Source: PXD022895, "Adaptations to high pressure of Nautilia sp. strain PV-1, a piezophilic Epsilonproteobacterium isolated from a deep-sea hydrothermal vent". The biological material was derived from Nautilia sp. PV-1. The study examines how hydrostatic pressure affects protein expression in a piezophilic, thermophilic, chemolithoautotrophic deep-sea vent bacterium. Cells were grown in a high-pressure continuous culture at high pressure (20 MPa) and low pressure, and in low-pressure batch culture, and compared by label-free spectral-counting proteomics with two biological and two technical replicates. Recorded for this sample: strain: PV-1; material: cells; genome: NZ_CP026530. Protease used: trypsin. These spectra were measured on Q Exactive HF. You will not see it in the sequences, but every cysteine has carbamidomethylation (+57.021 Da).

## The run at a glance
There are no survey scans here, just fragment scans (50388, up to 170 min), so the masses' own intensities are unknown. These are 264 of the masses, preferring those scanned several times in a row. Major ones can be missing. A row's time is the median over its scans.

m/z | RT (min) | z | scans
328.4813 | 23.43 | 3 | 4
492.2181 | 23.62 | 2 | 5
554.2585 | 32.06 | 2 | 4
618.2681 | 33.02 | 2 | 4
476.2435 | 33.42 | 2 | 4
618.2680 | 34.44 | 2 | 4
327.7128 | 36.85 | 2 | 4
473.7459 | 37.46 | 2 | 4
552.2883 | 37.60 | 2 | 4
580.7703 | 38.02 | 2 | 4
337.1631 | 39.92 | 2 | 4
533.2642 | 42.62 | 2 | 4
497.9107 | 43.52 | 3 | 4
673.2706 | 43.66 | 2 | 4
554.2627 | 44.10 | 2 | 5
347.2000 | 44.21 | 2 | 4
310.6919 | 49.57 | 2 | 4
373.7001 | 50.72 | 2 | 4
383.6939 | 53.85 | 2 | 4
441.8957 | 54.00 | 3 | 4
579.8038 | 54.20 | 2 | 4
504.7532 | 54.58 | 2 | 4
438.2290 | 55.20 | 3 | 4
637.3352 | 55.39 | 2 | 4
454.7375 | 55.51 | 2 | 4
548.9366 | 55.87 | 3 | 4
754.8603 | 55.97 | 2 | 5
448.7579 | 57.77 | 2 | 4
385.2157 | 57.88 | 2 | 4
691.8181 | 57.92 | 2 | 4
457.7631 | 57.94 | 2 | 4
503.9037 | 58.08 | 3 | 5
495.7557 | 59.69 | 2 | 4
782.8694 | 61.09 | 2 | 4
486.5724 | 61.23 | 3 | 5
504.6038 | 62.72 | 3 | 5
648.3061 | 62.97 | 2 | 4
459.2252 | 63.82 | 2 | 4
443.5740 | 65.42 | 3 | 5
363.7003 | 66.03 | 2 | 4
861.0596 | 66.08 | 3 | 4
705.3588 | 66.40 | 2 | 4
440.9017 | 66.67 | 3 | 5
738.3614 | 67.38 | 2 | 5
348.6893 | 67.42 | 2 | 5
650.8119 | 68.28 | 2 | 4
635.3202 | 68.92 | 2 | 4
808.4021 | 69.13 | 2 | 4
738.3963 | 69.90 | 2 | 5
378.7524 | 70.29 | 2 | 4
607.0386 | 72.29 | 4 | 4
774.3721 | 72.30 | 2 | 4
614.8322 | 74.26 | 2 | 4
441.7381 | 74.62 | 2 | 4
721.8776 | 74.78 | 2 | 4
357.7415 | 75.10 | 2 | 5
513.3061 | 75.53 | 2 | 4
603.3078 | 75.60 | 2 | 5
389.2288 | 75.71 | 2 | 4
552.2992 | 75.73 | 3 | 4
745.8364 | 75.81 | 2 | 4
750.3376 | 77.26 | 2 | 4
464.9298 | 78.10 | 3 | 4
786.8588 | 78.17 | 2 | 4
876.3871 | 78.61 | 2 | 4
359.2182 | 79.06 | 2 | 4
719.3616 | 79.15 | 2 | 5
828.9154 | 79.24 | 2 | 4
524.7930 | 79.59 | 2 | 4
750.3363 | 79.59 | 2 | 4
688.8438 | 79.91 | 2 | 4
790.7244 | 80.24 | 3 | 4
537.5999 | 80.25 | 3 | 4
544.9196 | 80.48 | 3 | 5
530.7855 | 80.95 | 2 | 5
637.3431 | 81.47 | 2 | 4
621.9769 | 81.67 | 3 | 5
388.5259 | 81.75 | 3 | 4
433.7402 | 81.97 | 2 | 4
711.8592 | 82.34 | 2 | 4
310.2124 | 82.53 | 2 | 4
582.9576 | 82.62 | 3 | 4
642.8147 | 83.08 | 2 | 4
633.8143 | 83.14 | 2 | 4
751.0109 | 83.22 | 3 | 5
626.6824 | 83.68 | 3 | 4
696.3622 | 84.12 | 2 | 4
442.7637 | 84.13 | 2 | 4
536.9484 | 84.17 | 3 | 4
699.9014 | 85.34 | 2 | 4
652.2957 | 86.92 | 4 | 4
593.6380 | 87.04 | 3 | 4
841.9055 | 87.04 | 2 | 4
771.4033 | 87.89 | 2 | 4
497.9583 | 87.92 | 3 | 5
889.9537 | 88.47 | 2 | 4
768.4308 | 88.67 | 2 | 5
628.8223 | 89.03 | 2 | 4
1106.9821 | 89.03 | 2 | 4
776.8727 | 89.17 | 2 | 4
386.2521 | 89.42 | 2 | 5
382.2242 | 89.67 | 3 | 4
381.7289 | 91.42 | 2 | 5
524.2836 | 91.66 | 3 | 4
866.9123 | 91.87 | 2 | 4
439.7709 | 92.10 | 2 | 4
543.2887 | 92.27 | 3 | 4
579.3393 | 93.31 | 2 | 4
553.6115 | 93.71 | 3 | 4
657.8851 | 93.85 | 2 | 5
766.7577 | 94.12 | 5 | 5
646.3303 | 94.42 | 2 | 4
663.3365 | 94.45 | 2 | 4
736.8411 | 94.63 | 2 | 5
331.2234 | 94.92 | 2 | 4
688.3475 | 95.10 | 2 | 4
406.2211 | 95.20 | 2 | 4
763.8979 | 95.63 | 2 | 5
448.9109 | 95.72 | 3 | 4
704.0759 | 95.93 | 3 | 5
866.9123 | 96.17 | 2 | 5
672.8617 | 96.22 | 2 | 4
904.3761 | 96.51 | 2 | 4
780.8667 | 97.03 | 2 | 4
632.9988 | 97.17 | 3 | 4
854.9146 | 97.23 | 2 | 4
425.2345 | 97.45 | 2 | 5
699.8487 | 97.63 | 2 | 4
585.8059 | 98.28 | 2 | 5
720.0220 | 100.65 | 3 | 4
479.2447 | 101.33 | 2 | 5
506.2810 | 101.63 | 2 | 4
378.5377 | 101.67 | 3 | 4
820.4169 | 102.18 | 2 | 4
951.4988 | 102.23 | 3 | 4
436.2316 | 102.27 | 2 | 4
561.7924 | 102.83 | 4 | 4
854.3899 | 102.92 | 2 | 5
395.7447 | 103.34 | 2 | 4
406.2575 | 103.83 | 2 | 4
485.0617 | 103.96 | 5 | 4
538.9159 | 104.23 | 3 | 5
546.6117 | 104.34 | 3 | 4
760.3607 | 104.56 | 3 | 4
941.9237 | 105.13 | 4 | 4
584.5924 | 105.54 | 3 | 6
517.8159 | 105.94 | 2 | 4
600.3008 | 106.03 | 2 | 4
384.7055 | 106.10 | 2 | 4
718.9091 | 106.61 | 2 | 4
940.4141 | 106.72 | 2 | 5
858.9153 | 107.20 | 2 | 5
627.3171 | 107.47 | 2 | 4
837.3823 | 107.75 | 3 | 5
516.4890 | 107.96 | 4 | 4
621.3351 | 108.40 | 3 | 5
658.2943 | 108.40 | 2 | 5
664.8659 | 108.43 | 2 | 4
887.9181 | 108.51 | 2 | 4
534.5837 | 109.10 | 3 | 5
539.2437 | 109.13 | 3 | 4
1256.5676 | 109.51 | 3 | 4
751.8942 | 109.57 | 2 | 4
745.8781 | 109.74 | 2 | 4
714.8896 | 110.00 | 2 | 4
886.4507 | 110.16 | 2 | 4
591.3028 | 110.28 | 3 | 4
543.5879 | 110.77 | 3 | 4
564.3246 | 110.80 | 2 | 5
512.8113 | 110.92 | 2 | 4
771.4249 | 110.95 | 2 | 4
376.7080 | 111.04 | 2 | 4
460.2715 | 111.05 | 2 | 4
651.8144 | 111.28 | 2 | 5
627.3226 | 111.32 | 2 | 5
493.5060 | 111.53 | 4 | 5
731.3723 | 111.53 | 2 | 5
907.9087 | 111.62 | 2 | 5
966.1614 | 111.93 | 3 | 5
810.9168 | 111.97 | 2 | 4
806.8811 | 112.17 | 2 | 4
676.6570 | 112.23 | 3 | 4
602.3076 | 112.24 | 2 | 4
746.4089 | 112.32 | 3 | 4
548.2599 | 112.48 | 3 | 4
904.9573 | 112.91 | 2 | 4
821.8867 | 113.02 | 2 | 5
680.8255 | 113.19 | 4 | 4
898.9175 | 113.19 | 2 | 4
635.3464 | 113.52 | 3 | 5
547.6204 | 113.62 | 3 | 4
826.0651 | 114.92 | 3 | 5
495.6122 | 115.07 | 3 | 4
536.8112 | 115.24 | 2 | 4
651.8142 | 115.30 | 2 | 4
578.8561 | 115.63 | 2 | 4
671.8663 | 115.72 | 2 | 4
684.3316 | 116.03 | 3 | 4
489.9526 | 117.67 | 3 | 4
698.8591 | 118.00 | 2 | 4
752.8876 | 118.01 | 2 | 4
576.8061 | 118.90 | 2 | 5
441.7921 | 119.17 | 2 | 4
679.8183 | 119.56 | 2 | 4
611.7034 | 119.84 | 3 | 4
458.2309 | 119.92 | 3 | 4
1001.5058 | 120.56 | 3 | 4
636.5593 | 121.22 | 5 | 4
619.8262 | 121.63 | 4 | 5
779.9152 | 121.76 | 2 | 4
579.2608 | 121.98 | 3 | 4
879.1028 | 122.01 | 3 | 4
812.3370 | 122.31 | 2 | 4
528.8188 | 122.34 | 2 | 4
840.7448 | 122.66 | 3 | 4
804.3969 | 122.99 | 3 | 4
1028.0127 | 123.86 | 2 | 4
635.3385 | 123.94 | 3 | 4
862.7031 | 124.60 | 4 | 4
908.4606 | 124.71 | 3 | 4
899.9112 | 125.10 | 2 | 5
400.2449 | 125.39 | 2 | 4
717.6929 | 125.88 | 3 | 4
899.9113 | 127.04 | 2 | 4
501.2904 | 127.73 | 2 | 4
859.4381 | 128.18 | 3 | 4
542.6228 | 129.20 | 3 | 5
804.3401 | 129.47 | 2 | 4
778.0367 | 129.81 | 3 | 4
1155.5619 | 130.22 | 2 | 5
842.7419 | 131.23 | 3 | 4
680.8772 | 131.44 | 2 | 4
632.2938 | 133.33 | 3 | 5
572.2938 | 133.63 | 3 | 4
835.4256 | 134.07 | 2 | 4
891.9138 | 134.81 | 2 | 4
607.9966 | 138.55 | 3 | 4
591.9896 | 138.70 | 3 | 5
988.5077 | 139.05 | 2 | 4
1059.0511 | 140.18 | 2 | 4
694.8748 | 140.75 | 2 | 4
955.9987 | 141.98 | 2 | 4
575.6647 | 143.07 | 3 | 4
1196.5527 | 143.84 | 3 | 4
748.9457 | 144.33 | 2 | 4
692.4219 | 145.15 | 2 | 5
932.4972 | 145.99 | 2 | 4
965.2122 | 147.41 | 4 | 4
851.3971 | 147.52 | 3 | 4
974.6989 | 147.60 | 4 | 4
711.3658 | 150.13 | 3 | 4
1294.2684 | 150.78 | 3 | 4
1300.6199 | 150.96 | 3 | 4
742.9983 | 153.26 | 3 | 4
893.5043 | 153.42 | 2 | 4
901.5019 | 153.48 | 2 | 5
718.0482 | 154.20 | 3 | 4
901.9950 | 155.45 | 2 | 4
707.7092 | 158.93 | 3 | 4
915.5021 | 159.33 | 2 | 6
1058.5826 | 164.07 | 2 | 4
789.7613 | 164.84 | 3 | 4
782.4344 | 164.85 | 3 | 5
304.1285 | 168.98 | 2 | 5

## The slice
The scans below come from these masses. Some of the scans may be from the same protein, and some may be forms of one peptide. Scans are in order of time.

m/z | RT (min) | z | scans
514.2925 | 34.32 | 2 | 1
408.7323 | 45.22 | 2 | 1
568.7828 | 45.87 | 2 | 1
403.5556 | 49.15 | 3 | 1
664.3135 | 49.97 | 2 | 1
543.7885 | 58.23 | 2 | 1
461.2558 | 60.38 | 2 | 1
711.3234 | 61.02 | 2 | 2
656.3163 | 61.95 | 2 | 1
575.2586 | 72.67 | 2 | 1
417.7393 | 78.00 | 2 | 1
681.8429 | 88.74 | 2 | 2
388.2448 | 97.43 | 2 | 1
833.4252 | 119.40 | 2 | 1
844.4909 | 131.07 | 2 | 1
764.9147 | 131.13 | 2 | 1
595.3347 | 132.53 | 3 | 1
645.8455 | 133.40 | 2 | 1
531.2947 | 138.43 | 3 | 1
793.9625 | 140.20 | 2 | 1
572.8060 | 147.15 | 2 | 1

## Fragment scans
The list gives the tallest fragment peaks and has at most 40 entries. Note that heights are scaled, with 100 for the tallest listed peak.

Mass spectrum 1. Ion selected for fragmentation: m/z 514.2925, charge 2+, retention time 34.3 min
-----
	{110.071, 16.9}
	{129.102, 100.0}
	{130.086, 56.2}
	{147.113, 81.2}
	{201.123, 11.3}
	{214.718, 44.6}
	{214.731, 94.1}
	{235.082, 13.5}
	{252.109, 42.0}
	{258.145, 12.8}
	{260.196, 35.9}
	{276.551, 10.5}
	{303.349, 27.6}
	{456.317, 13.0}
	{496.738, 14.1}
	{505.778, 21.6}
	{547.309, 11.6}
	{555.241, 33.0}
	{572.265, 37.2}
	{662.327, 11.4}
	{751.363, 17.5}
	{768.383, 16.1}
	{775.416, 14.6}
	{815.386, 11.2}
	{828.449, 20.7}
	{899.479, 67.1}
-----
Assigned peaks: 147.113 = y1, 260.196 = y2, 456.317 = y4, 828.449 = y7, 899.479 = y8, 572.265 = b5, 768.383 = b7, 129.102 = y1-H2O, 130.086 = y1-NH3, 555.241 = b5-NH3, 751.363 = b7-NH3, 505.778 = parent-NH3^2
Peptide call: KAEENPVLK - 99%
From: Thiamine biosynthesis protein:ExsB (NAMH_1189, B9LAC4, Nautilia profundicola)

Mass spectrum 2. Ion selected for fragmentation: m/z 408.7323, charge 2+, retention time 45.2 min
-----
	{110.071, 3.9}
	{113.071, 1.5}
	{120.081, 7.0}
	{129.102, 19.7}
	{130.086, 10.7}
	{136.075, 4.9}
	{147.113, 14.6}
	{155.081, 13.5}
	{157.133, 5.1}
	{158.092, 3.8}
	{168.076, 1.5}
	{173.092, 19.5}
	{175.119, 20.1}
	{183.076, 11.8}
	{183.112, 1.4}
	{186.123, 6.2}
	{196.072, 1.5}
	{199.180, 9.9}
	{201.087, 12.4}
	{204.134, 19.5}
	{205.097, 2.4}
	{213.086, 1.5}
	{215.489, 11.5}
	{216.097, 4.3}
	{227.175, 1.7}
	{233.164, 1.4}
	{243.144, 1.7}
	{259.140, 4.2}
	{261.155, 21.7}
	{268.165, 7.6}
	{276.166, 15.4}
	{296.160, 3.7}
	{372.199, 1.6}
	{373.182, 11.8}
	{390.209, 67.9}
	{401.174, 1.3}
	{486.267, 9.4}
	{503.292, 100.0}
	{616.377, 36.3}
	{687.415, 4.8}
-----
Assigned peaks: 147.113 = y1, 261.155 = y2, 503.292 = y4, 616.377 = y5, 201.087 = b2, 129.102 = y1-H2O, 130.086 = y1-NH3, 243.144 = y2-H2O, 486.267 = y4-NH3, 183.076 = b2-H2O, 296.160 = b3-H2O, 173.092 = a2
Peptide call: (ac)-ASLNKNK - 80%; alternatively another sequence or form - 20%
From: Sulfate adenylyltransferase (NAMH_0342, B9L807, Nautilia profundicola), if the peptide is right

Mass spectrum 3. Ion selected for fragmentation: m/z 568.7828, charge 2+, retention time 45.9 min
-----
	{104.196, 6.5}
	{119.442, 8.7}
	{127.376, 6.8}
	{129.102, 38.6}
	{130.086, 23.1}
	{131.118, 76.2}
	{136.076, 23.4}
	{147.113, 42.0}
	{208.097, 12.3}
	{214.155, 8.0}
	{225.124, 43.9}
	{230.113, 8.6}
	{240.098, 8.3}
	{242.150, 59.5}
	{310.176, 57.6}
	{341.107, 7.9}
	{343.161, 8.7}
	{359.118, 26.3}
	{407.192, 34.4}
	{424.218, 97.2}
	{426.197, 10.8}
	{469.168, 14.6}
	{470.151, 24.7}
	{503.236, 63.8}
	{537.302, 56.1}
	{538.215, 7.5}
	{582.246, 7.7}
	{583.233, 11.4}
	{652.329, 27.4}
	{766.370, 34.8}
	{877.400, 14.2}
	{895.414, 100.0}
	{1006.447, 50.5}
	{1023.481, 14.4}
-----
Assigned peaks: 147.113 = y1, 310.176 = y2, 424.218 = y3, 537.302 = y4, 652.329 = y5, 766.370 = y6, 895.414 = y7, 1023.481 = y8, 242.150 = b2, 129.102 = y1-H2O, 130.086 = y1-NH3, 407.192 = y3-NH3, 877.400 = y7-H2O, 1006.447 = y8-NH3, 503.236 = y8-H2O^2, 225.124 = b2-NH3, 582.246 = b5-H2O, 583.233 = b5-NH3, 214.155 = a2, 341.107 = internal END-H2O, 343.161 = internal NDI, 359.118 = internal END, 136.076 = Y immonium
Peptide call: IQENDINYK - 99%
From: Translation initiation factor IF-3 (infC, B9L5U8, Nautilia profundicola)

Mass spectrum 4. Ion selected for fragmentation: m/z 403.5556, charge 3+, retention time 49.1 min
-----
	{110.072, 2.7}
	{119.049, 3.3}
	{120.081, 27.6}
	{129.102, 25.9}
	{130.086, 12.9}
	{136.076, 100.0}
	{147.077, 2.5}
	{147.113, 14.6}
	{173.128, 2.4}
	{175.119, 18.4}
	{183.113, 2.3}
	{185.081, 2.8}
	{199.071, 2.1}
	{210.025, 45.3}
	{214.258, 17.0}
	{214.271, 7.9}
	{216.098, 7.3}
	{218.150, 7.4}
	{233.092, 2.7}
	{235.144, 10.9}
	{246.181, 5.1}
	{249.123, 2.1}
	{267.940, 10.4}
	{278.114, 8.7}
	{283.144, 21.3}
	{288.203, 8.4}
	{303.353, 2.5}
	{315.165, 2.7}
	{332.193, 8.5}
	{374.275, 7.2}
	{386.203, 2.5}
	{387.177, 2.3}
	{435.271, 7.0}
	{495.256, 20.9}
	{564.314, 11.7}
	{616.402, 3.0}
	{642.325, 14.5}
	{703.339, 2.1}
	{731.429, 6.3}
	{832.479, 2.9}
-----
Assigned peaks: 147.113 = y1, 246.181 = y2, 374.275 = y3, 616.402 = y5, 731.429 = y6, 832.479 = y7, 129.102 = y1-H2O, 130.086 = y1-NH3, 235.144 = a2, 136.076 = Y immonium
Peptide call: VYNTDEIKVK - 95%
From: Phosphomannomutase/phosphoglucomutase (NAMH_1240, B9L5J5, Nautilia profundicola)

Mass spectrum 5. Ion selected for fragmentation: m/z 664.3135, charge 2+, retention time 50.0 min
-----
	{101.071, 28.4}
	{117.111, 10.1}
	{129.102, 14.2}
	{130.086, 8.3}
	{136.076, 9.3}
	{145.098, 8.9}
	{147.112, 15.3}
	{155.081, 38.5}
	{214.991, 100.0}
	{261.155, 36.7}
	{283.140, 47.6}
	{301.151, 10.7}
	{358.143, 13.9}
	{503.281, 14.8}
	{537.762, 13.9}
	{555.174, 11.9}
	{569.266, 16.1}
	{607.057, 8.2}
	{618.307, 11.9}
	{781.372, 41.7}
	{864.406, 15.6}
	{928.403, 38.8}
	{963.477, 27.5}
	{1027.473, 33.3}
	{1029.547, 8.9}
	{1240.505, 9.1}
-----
Assigned peaks: 147.112 = y1, 261.155 = y2, 503.281 = y4, 618.307 = y5, 781.372 = y6, 928.403 = y7, 1027.473 = y8, 301.151 = b3, 129.102 = y1-H2O, 130.086 = y1-NH3, 864.406 = y7-CH4SO, 963.477 = y8-CH4SO, 569.266 = y9-H2O^2, 155.081 = b2-H2O, 283.140 = b3-H2O, 145.098 = a2, 555.174 = internal M(ox)YDE, 101.071 = Q immonium, 136.076 = Y immonium
Peptide call: ATQVM(ox)YDEINK - 99%
From: Phosphomannomutase/phosphoglucomutase (NAMH_1240, B9L5J5, Nautilia profundicola)

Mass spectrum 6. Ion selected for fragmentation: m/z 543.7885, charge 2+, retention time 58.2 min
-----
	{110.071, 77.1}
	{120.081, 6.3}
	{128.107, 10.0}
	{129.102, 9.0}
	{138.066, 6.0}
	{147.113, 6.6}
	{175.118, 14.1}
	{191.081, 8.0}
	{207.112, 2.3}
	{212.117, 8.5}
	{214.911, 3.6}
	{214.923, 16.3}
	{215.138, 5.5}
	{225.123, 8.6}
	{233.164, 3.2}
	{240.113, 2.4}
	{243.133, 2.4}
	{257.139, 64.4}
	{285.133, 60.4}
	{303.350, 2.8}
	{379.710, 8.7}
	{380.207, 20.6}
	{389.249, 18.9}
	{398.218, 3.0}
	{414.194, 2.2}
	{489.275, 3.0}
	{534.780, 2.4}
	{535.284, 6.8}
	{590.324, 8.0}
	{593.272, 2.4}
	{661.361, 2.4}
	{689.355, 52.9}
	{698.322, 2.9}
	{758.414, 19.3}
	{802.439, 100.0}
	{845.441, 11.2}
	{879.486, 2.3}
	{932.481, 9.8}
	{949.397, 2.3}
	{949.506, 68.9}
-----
Assigned peaks: 175.118 = y1, 389.249 = y3, 689.355 = y6, 802.439 = y7, 949.506 = y8, 285.133 = b2, 398.218 = b3, 698.322 = b6, 932.481 = y8-NH3, 380.207 = b3-H2O, 257.139 = a2, 534.780 = parent-H2O^2, 215.138 = internal LT, 414.194 = internal IGQD, 110.071 = H immonium, 120.081 = F immonium
Peptide call: HFIGQDLTR - 99%
From: Glutamyl-tRNA reductase (hemA, B9L8M0, Nautilia profundicola)

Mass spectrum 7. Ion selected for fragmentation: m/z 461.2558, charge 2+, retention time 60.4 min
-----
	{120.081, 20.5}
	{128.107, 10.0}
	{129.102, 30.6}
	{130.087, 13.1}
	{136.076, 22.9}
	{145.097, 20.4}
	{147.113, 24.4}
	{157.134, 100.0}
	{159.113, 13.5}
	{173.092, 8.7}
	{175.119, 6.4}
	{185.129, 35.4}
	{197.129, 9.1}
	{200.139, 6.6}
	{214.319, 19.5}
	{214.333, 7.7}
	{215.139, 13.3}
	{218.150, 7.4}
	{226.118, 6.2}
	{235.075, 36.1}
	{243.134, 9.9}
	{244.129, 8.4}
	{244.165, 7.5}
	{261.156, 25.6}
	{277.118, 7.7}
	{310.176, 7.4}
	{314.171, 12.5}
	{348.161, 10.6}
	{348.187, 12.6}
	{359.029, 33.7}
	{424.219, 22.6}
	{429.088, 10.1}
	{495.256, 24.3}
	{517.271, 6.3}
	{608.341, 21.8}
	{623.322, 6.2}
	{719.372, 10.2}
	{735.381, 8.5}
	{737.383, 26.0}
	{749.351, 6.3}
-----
Assigned peaks: 147.113 = y1, 261.156 = y2, 424.219 = y3, 495.256 = y4, 608.341 = y5, 737.383 = y6, 185.129 = b2, 314.171 = b3, 129.102 = y1-H2O, 130.087 = y1-NH3, 244.129 = y2-NH3, 719.372 = y6-H2O, 157.134 = a2, 215.139 = internal LE-CO, 243.134 = internal LE, 136.076 = Y immonium
Peptide call: ALEIAYNK - 98%
From: Translation initiation factor IF-3 (infC, B9L5U8, Nautilia profundicola)

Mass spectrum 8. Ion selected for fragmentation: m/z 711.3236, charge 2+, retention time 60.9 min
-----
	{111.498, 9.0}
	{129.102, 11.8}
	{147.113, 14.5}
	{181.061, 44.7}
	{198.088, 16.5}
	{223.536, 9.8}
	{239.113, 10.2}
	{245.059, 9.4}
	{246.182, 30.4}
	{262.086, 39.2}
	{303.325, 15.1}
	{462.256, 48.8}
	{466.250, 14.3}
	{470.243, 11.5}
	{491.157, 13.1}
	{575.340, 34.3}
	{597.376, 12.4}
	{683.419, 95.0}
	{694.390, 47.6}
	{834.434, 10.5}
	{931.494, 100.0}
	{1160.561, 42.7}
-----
Assigned peaks: 147.113 = y1, 246.182 = y2, 462.256 = y4, 575.340 = y5, 834.434 = y7, 931.494 = y8, 466.250 = y8^2, 1160.561 = y10, 262.086 = b2, 491.157 = b4, 129.102 = y1-H2O, 198.088 = b2-CH4SO, 245.059 = b2-NH3, 470.243 = internal PCVI
Peptide call: NM(ox)DNPCVISEVK - 99%
From: Phosphomannomutase/phosphoglucomutase (NAMH_1240, B9L5J5, Nautilia profundicola)

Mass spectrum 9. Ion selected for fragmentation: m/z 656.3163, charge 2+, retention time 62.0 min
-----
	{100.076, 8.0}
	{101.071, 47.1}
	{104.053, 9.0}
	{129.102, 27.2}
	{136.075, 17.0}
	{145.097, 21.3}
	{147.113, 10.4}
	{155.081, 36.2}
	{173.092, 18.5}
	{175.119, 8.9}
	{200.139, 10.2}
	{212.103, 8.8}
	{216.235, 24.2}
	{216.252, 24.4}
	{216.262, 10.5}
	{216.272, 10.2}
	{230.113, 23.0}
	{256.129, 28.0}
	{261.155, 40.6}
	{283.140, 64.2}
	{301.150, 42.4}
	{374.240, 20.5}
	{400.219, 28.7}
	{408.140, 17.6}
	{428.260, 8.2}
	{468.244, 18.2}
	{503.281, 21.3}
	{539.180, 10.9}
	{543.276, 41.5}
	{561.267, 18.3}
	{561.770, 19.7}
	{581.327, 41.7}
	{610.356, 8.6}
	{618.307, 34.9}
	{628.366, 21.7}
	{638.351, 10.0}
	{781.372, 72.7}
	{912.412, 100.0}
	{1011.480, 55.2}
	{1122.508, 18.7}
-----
Against scan 5, this peptide measures about 15.99 Da lighter. The peaks in common include that scan's b3, y1, y2, y4, y5 and y6. Moved by the same mass: scan 5's y7 to 912.412, y8 to 1011.480.
Assigned peaks: 147.113 = y1, 261.155 = y2, 374.240 = y3, 503.281 = y4, 618.307 = y5, 781.372 = y6, 912.412 = y7, 1011.480 = y8, 173.092 = b2, 301.150 = b3, 400.219 = b4, 129.102 = y1-H2O, 1122.508 = y9-NH3, 561.267 = y9-H2O^2, 155.081 = b2-H2O, 283.140 = b3-H2O, 145.097 = a2, 212.103 = internal TQ-H2O, 230.113 = internal TQ, 408.140 = internal YDE, 539.180 = internal MYDE, 101.071 = Q immonium, 104.053 = M immonium, 136.075 = Y immonium, 561.770 = y9-H2O^2 13C
Peptide call: ATQVMYDEINK - 99%
From: Phosphomannomutase/phosphoglucomutase (NAMH_1240, B9L5J5, Nautilia profundicola)

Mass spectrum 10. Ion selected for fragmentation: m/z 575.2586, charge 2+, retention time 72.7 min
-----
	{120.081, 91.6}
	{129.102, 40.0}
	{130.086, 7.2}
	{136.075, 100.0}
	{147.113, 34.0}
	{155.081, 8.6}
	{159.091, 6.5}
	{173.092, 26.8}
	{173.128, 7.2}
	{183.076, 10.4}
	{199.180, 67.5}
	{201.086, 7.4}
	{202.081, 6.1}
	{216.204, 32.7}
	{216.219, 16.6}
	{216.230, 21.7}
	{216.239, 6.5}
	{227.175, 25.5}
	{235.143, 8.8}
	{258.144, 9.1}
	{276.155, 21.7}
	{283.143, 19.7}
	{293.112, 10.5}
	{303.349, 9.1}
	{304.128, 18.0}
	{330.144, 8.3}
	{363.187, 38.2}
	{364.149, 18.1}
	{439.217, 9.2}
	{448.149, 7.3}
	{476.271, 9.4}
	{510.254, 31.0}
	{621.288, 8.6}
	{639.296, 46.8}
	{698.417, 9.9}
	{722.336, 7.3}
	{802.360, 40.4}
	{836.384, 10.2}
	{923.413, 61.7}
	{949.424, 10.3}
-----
Assigned peaks: 147.113 = y1, 276.155 = y2, 439.217 = y3, 510.254 = y4, 639.296 = y5, 802.360 = y6, 949.424 = y7, 201.086 = b2, 129.102 = y1-H2O, 130.086 = y1-NH3, 258.144 = y2-H2O, 621.288 = y5-H2O, 183.076 = b2-H2O, 330.144 = b3-H2O, 173.092 = a2, 293.112 = internal YE, 364.149 = internal YEA, 120.081 = F immonium, 136.075 = Y immonium
Peptide call: EAFYEAYEK - 99%
From: Glutamyl-tRNA reductase (hemA, B9L8M0, Nautilia profundicola)

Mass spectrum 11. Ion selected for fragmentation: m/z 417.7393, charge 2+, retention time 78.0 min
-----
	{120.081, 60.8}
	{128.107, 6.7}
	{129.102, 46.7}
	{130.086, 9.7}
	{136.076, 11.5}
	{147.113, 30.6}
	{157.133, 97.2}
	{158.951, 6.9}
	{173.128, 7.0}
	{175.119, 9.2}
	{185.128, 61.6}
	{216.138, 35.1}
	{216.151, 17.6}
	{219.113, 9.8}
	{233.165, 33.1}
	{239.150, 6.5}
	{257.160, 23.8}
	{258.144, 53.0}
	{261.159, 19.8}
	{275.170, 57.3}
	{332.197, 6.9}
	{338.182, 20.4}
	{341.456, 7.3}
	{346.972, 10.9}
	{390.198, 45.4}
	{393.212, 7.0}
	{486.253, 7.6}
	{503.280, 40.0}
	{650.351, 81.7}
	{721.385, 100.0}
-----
Assigned peaks: 147.113 = y1, 275.170 = y2, 390.198 = y3, 503.280 = y4, 650.351 = y5, 721.385 = y6, 185.128 = b2, 332.197 = b3, 129.102 = y1-H2O, 130.086 = y1-NH3, 257.160 = y2-H2O, 258.144 = y2-NH3, 486.253 = y4-NH3, 157.133 = a2, 219.113 = internal AF, 233.165 = internal FL-CO, 261.159 = internal FL, 120.081 = F immonium
Peptide call: IAFLDQK - 99%
From: Phosphomannomutase/phosphoglucomutase (NAMH_1240, B9L5J5, Nautilia profundicola)

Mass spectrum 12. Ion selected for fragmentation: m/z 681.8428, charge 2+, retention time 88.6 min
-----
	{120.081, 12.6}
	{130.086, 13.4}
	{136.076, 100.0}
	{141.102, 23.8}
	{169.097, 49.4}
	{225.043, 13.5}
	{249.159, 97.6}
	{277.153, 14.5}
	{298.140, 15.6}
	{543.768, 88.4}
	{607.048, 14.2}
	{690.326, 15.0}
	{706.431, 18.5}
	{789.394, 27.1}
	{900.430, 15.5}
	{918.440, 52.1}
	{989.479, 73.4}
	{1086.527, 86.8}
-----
Assigned peaks: 690.326 = y6, 789.394 = y7, 918.440 = y8, 989.479 = y9, 1086.527 = y10, 543.768 = y10^2, 277.153 = b2, 130.086 = y1-NH3, 900.430 = y8-H2O, 249.159 = a2, 141.102 = internal PA-CO, 169.097 = internal PA, 298.140 = internal PAE, 136.076 = Y immonium
Peptide call: YIPAEVADEVEK - 90%
From: Glutamyl-tRNA reductase (hemA, B9L8M0, Nautilia profundicola)

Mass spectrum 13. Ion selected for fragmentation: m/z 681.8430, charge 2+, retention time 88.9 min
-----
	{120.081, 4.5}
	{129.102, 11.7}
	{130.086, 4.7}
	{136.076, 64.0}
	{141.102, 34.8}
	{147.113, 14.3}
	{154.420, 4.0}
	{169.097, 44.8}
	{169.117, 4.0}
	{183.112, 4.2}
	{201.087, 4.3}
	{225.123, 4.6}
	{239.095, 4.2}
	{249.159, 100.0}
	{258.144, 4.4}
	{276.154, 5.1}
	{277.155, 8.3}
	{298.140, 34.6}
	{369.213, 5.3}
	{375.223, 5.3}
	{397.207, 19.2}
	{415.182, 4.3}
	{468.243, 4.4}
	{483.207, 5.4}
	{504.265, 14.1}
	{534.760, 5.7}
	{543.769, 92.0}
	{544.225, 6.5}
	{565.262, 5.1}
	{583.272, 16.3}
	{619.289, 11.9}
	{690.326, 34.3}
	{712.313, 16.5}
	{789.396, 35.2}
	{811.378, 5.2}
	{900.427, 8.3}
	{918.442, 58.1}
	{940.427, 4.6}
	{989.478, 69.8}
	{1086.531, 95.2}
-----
The same precursor as scan 12 and at about the same time. Shared peaks include that scan's b2, y6, y7, y8, y9, y10 and y10^2.
Assigned peaks: 147.113 = y1, 276.154 = y2, 375.223 = y3, 504.265 = y4, 619.289 = y5, 690.326 = y6, 789.396 = y7, 918.442 = y8, 989.478 = y9, 1086.531 = y10, 543.769 = y10^2, 277.155 = b2, 129.102 = y1-H2O, 130.086 = y1-NH3, 258.144 = y2-H2O, 900.427 = y8-H2O, 534.760 = y10-H2O^2, 249.159 = a2, 141.102 = internal PA-CO, 169.097 = internal PA, 201.087 = internal AE, 298.140 = internal PAE, 397.207 = internal PAEV, 415.182 = internal EVAD, 468.243 = internal PAEVA, 583.272 = internal PAEVAD, 136.076 = Y immonium
Peptide call: YIPAEVADEVEK - 99%
From: Glutamyl-tRNA reductase (hemA, B9L8M0, Nautilia profundicola)

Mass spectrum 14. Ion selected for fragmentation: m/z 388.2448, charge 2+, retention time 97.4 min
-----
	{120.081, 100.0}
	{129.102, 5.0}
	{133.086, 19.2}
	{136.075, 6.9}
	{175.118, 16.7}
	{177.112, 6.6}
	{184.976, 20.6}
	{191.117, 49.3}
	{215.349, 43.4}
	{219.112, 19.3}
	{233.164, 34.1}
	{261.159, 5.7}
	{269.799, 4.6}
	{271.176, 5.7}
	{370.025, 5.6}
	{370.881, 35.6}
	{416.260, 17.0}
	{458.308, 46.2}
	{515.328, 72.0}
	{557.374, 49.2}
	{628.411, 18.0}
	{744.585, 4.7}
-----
Assigned peaks: 175.118 = y1, 458.308 = y4, 557.374 = y5, 219.112 = b2, 271.176 = y2-NH3, 191.117 = a2, 120.081 = F immonium
Peptide call: AFVGILR - 60%; alternatively another sequence or form - 40%
From: DUF2202 domain-containing protein (NAMH_0394, B9L859, Nautilia profundicola), if the peptide is right

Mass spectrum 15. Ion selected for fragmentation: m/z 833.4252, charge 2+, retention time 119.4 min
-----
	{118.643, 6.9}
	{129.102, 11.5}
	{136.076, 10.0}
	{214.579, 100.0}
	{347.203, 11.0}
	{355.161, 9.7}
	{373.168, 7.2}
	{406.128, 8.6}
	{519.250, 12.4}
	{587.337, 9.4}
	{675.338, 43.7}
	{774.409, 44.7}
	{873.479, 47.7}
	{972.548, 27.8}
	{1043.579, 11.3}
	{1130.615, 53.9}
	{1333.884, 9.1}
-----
Assigned peaks: 347.203 = y3, 519.250 = y5, 675.338 = y7, 774.409 = y8, 873.479 = y9, 972.548 = y10, 1043.579 = y11, 1130.615 = y12, 373.168 = b4, 355.161 = b4-H2O, 136.076 = Y immonium
Peptide call: DLSGYSAVVVGVGDTAR - 99%
From: Glutamyl-tRNA reductase (hemA, B9L8M0, Nautilia profundicola)

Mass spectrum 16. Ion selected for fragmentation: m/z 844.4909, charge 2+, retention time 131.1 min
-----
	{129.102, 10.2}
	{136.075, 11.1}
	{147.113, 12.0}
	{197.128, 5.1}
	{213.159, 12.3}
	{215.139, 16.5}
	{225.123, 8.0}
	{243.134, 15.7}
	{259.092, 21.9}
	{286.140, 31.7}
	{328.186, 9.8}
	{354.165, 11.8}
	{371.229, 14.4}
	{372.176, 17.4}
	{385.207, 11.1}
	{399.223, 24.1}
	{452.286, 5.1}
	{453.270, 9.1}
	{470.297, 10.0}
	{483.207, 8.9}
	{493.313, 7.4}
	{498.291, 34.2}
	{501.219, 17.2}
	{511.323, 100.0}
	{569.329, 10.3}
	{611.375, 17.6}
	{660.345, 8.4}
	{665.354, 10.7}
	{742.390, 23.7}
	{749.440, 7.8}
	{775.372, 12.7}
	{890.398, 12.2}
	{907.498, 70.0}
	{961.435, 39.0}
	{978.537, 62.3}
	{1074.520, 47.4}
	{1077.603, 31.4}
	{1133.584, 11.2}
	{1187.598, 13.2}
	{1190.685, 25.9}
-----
Assigned peaks: 147.113 = y1, 511.323 = y5, 907.498 = y9, 978.537 = y10, 1077.603 = y11, 1190.685 = y12, 286.140 = b3, 399.223 = b4, 498.291 = b5, 611.375 = b6, 129.102 = y1-H2O, 371.229 = a4, 470.297 = a5, 197.128 = internal PV, 213.159 = internal LV, 328.186 = internal DLV
Peptide call: GLDLVLVAPNANPPVAK - 99%
From: Translation initiation factor IF-3 (infC, B9L5U8, Nautilia profundicola)

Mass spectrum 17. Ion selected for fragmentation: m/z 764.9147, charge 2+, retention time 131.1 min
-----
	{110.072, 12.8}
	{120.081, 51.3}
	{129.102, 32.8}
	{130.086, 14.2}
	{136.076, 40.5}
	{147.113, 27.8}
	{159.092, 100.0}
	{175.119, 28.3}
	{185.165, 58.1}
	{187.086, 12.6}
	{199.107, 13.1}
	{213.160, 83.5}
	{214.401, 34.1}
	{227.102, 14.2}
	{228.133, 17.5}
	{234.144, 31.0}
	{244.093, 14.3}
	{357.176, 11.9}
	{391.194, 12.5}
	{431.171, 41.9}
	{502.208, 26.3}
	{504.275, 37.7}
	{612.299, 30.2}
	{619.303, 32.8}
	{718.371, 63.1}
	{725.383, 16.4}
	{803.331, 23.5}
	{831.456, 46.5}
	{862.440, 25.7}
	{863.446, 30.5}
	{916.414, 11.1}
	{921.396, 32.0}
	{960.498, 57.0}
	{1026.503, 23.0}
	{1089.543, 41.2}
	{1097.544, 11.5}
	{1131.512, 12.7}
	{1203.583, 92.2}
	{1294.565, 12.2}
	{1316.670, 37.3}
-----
Assigned peaks: 175.119 = y1, 391.194 = y3, 504.275 = y4, 619.303 = y5, 718.371 = y6, 831.456 = y7, 960.498 = y8, 1089.543 = y9, 1203.583 = y10, 1316.670 = y11, 213.160 = b2, 185.165 = a2, 228.133 = internal IN, 244.093 = internal NE, 357.176 = internal INE
Peptide call: VLINEEIVDLTDR - 99%
From: Translation initiation factor IF-3 (infC, B9L5U8, Nautilia profundicola)

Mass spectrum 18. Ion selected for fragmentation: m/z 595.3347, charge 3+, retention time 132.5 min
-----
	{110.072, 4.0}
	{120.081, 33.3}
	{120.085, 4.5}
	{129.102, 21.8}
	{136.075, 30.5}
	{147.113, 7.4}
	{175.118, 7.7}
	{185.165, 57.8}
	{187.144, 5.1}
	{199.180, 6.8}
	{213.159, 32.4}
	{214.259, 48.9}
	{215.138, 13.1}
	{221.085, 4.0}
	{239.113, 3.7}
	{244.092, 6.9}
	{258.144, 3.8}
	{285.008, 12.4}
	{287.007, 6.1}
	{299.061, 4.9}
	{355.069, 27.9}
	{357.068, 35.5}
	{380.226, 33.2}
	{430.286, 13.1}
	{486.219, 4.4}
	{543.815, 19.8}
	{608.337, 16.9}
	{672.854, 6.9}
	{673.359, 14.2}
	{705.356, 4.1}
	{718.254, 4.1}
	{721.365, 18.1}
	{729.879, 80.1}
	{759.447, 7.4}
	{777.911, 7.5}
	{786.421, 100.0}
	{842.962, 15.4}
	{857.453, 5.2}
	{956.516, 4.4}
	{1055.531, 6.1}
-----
Compared with scan 17, the neutral mass is about 255.17 Da heavier. Recurring here: scan 17's b2 and y1. Moved by the same mass: scan 17's y4 to 759.447 (y6 here).
Assigned peaks: 175.118 = y1, 430.286 = y3, 759.447 = y6, 380.226 = y6^2, 543.815 = y9^2, 608.337 = y10^2, 672.854 = y11^2, 729.879 = y12^2, 786.421 = y13^2, 842.962 = y14^2, 213.159 = b2, 857.453 = y7-NH3, 956.516 = y8-NH3, 721.365 = y12-NH3^2, 777.911 = y13-NH3^2, 185.165 = a2, 187.144 = internal LT-CO, 215.138 = internal LT, 244.092 = internal NE, 486.219 = internal INEE
Peptide call: VLINEEIVDLTDRVR - 99%
From: Translation initiation factor IF-3 (infC, B9L5U8, Nautilia profundicola)

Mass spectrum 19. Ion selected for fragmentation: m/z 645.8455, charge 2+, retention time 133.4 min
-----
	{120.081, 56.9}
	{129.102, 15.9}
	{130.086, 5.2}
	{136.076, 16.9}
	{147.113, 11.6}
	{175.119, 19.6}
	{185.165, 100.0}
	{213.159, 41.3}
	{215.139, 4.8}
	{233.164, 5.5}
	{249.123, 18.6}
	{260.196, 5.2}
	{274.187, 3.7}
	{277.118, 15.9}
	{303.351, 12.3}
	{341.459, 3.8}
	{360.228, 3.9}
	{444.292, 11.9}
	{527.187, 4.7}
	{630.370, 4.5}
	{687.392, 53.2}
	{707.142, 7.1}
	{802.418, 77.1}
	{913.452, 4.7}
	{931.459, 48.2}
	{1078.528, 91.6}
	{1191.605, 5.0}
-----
Assigned peaks: 175.119 = y1, 274.187 = y2, 444.292 = y4, 630.370 = y5, 687.392 = y6, 802.418 = y7, 931.459 = y8, 1078.528 = y9, 1191.605 = y10, 213.159 = b2, 360.228 = b3, 913.452 = y8-H2O, 185.165 = a2, 249.123 = internal FE-CO, 277.118 = internal FE, 120.081 = F immonium
Peptide call: VIFEN(deam)GWGLVR - 99%
From: Phosphomannomutase/phosphoglucomutase (NAMH_1240, B9L5J5, Nautilia profundicola)

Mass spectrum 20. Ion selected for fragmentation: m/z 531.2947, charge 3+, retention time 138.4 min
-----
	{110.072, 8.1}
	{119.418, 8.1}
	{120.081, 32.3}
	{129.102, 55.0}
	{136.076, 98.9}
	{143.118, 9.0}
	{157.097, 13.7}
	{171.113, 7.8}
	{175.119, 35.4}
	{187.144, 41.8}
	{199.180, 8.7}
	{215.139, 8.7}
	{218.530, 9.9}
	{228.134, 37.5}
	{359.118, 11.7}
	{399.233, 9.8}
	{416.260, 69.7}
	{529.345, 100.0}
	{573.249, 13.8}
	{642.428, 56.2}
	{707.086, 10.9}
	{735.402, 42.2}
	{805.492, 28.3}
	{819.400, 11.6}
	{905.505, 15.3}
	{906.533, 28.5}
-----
Assigned peaks: 175.119 = y1, 416.260 = y3, 529.345 = y4, 642.428 = y5, 805.492 = y6, 906.533 = y7, 215.139 = b2, 573.249 = b5, 399.233 = y3-NH3, 187.144 = a2, 359.118 = internal DNE, 136.076 = Y immonium
Peptide call: TIDNELTYLIIQR - 99%
From: Uncharacterized protein (NAMH_0879, B9L9H4, Nautilia profundicola)

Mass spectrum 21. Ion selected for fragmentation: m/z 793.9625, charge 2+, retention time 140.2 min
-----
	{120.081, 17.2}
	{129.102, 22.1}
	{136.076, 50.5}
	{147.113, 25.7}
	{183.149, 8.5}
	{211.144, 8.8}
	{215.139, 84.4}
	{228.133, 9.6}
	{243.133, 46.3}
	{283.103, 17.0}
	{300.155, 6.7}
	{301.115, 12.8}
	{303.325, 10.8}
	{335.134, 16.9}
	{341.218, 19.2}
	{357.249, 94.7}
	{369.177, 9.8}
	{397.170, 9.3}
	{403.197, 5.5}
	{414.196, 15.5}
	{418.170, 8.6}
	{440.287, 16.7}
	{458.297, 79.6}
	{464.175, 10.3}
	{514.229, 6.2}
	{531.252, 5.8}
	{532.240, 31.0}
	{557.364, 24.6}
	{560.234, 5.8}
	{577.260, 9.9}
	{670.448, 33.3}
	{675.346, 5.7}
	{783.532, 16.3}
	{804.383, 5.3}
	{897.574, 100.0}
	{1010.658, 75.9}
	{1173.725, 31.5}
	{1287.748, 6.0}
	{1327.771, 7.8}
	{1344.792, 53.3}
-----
Assigned peaks: 147.113 = y1, 357.249 = y3, 458.297 = y4, 557.364 = y5, 670.448 = y6, 783.532 = y7, 897.574 = y8, 1010.658 = y9, 1173.725 = y10, 1344.792 = y12, 243.133 = b2, 300.155 = b3, 414.196 = b4, 577.260 = b5, 804.383 = b7, 129.102 = y1-H2O, 440.287 = y4-H2O, 1327.771 = y12-NH3, 397.170 = b4-NH3, 560.234 = b5-NH3, 215.139 = a2, 183.149 = internal PI-CO, 211.144 = internal PI, 228.133 = internal IN, 283.103 = internal EGN-H2O, 301.115 = internal EGN, 335.134 = internal GNY, 341.218 = internal INL, 464.175 = internal EGNY, 136.076 = Y immonium
Peptide call: LEGNYINLLVTPIK - 99%
From: Translation initiation factor IF-3 (infC, B9L5U8, Nautilia profundicola)

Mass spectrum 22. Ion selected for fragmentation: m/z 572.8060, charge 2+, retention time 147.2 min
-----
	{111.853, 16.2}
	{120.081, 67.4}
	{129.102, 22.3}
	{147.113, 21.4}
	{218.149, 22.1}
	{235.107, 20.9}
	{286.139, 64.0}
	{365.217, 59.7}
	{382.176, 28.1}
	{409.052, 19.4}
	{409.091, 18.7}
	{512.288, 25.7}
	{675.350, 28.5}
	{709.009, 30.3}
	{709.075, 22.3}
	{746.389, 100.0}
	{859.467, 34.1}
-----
Assigned peaks: 147.113 = y1, 218.149 = y2, 365.217 = y3, 512.288 = y4, 675.350 = y5, 746.389 = y6, 859.467 = y7, 286.139 = b3, 129.102 = y1-H2O, 235.107 = internal AY, 382.176 = internal AYF, 120.081 = F immonium
Peptide call: GDILAYFFAK - 99%
From: Phosphomannomutase/phosphoglucomutase (NAMH_1240, B9L5J5, Nautilia profundicola)

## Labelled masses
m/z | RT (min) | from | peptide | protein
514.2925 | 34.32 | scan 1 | KAEENPVLK | Thiamine biosynthesis protein:ExsB (B9LAC4)
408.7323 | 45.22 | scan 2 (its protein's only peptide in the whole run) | (ac)-ASLNKNK (uncertain) | Sulfate adenylyltransferase (B9L807), if the peptide is right (rests on one peptide)
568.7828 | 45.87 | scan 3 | IQENDINYK | infC
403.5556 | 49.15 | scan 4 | VYNTDEIKVK | Phosphomannomutase/phosphoglucomutase (B9L5J5)
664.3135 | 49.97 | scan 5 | ATQVM(ox)YDEINK | Phosphomannomutase/phosphoglucomutase (B9L5J5)
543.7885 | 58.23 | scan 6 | HFIGQDLTR | hemA
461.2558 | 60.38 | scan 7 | ALEIAYNK | infC
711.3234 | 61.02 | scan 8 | NM(ox)DNPCVISEVK | Phosphomannomutase/phosphoglucomutase (B9L5J5)
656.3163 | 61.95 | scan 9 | ATQVMYDEINK | Phosphomannomutase/phosphoglucomutase (B9L5J5)
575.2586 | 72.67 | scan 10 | EAFYEAYEK | hemA
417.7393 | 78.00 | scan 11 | IAFLDQK | Phosphomannomutase/phosphoglucomutase (B9L5J5)
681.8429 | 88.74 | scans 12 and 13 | YIPAEVADEVEK | hemA
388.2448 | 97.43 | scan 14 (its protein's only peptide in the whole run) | AFVGILR (uncertain) | DUF2202 domain-containing protein (B9L859), if the peptide is right (rests on one peptide)
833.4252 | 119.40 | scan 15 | DLSGYSAVVVGVGDTAR | hemA
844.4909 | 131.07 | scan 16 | GLDLVLVAPNANPPVAK | infC
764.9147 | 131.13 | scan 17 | VLINEEIVDLTDR | infC
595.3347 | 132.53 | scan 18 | VLINEEIVDLTDRVR | infC
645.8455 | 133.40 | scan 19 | VIFEN(deam)GWGLVR | Phosphomannomutase/phosphoglucomutase (B9L5J5)
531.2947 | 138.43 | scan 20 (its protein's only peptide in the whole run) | TIDNELTYLIIQR | Uncharacterized protein (B9L9H4) (rests on one peptide)
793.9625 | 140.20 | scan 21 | LEGNYINLLVTPIK | infC
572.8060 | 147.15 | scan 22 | GDILAYFFAK | Phosphomannomutase/phosphoglucomutase (B9L5J5)

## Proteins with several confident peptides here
- Scans 3, 7, 16, 17, 18 and 21: 6 peptides of Translation initiation factor IF-3 (infC, B9L5U8, Nautilia profundicola). These scans cover residues 8-22, 38-62, 98-106 and 160-173 of its 178 residues.
- Scans 4, 5, 8, 9, 11, 19 and 22: 6 peptides of Phosphomannomutase/phosphoglucomutase (NAMH_1240, B9L5J5, Nautilia profundicola). These scans cover residues 247-253, 258-290, 362-371 and 408-418 of its 453 residues.
- Scans 6, 10, 12, 13 and 15: 4 peptides of Glutamyl-tRNA reductase (hemA, B9L8M0, Nautilia profundicola). These scans cover residues 108-125, 164-180 and 349-360 of its 419 residues.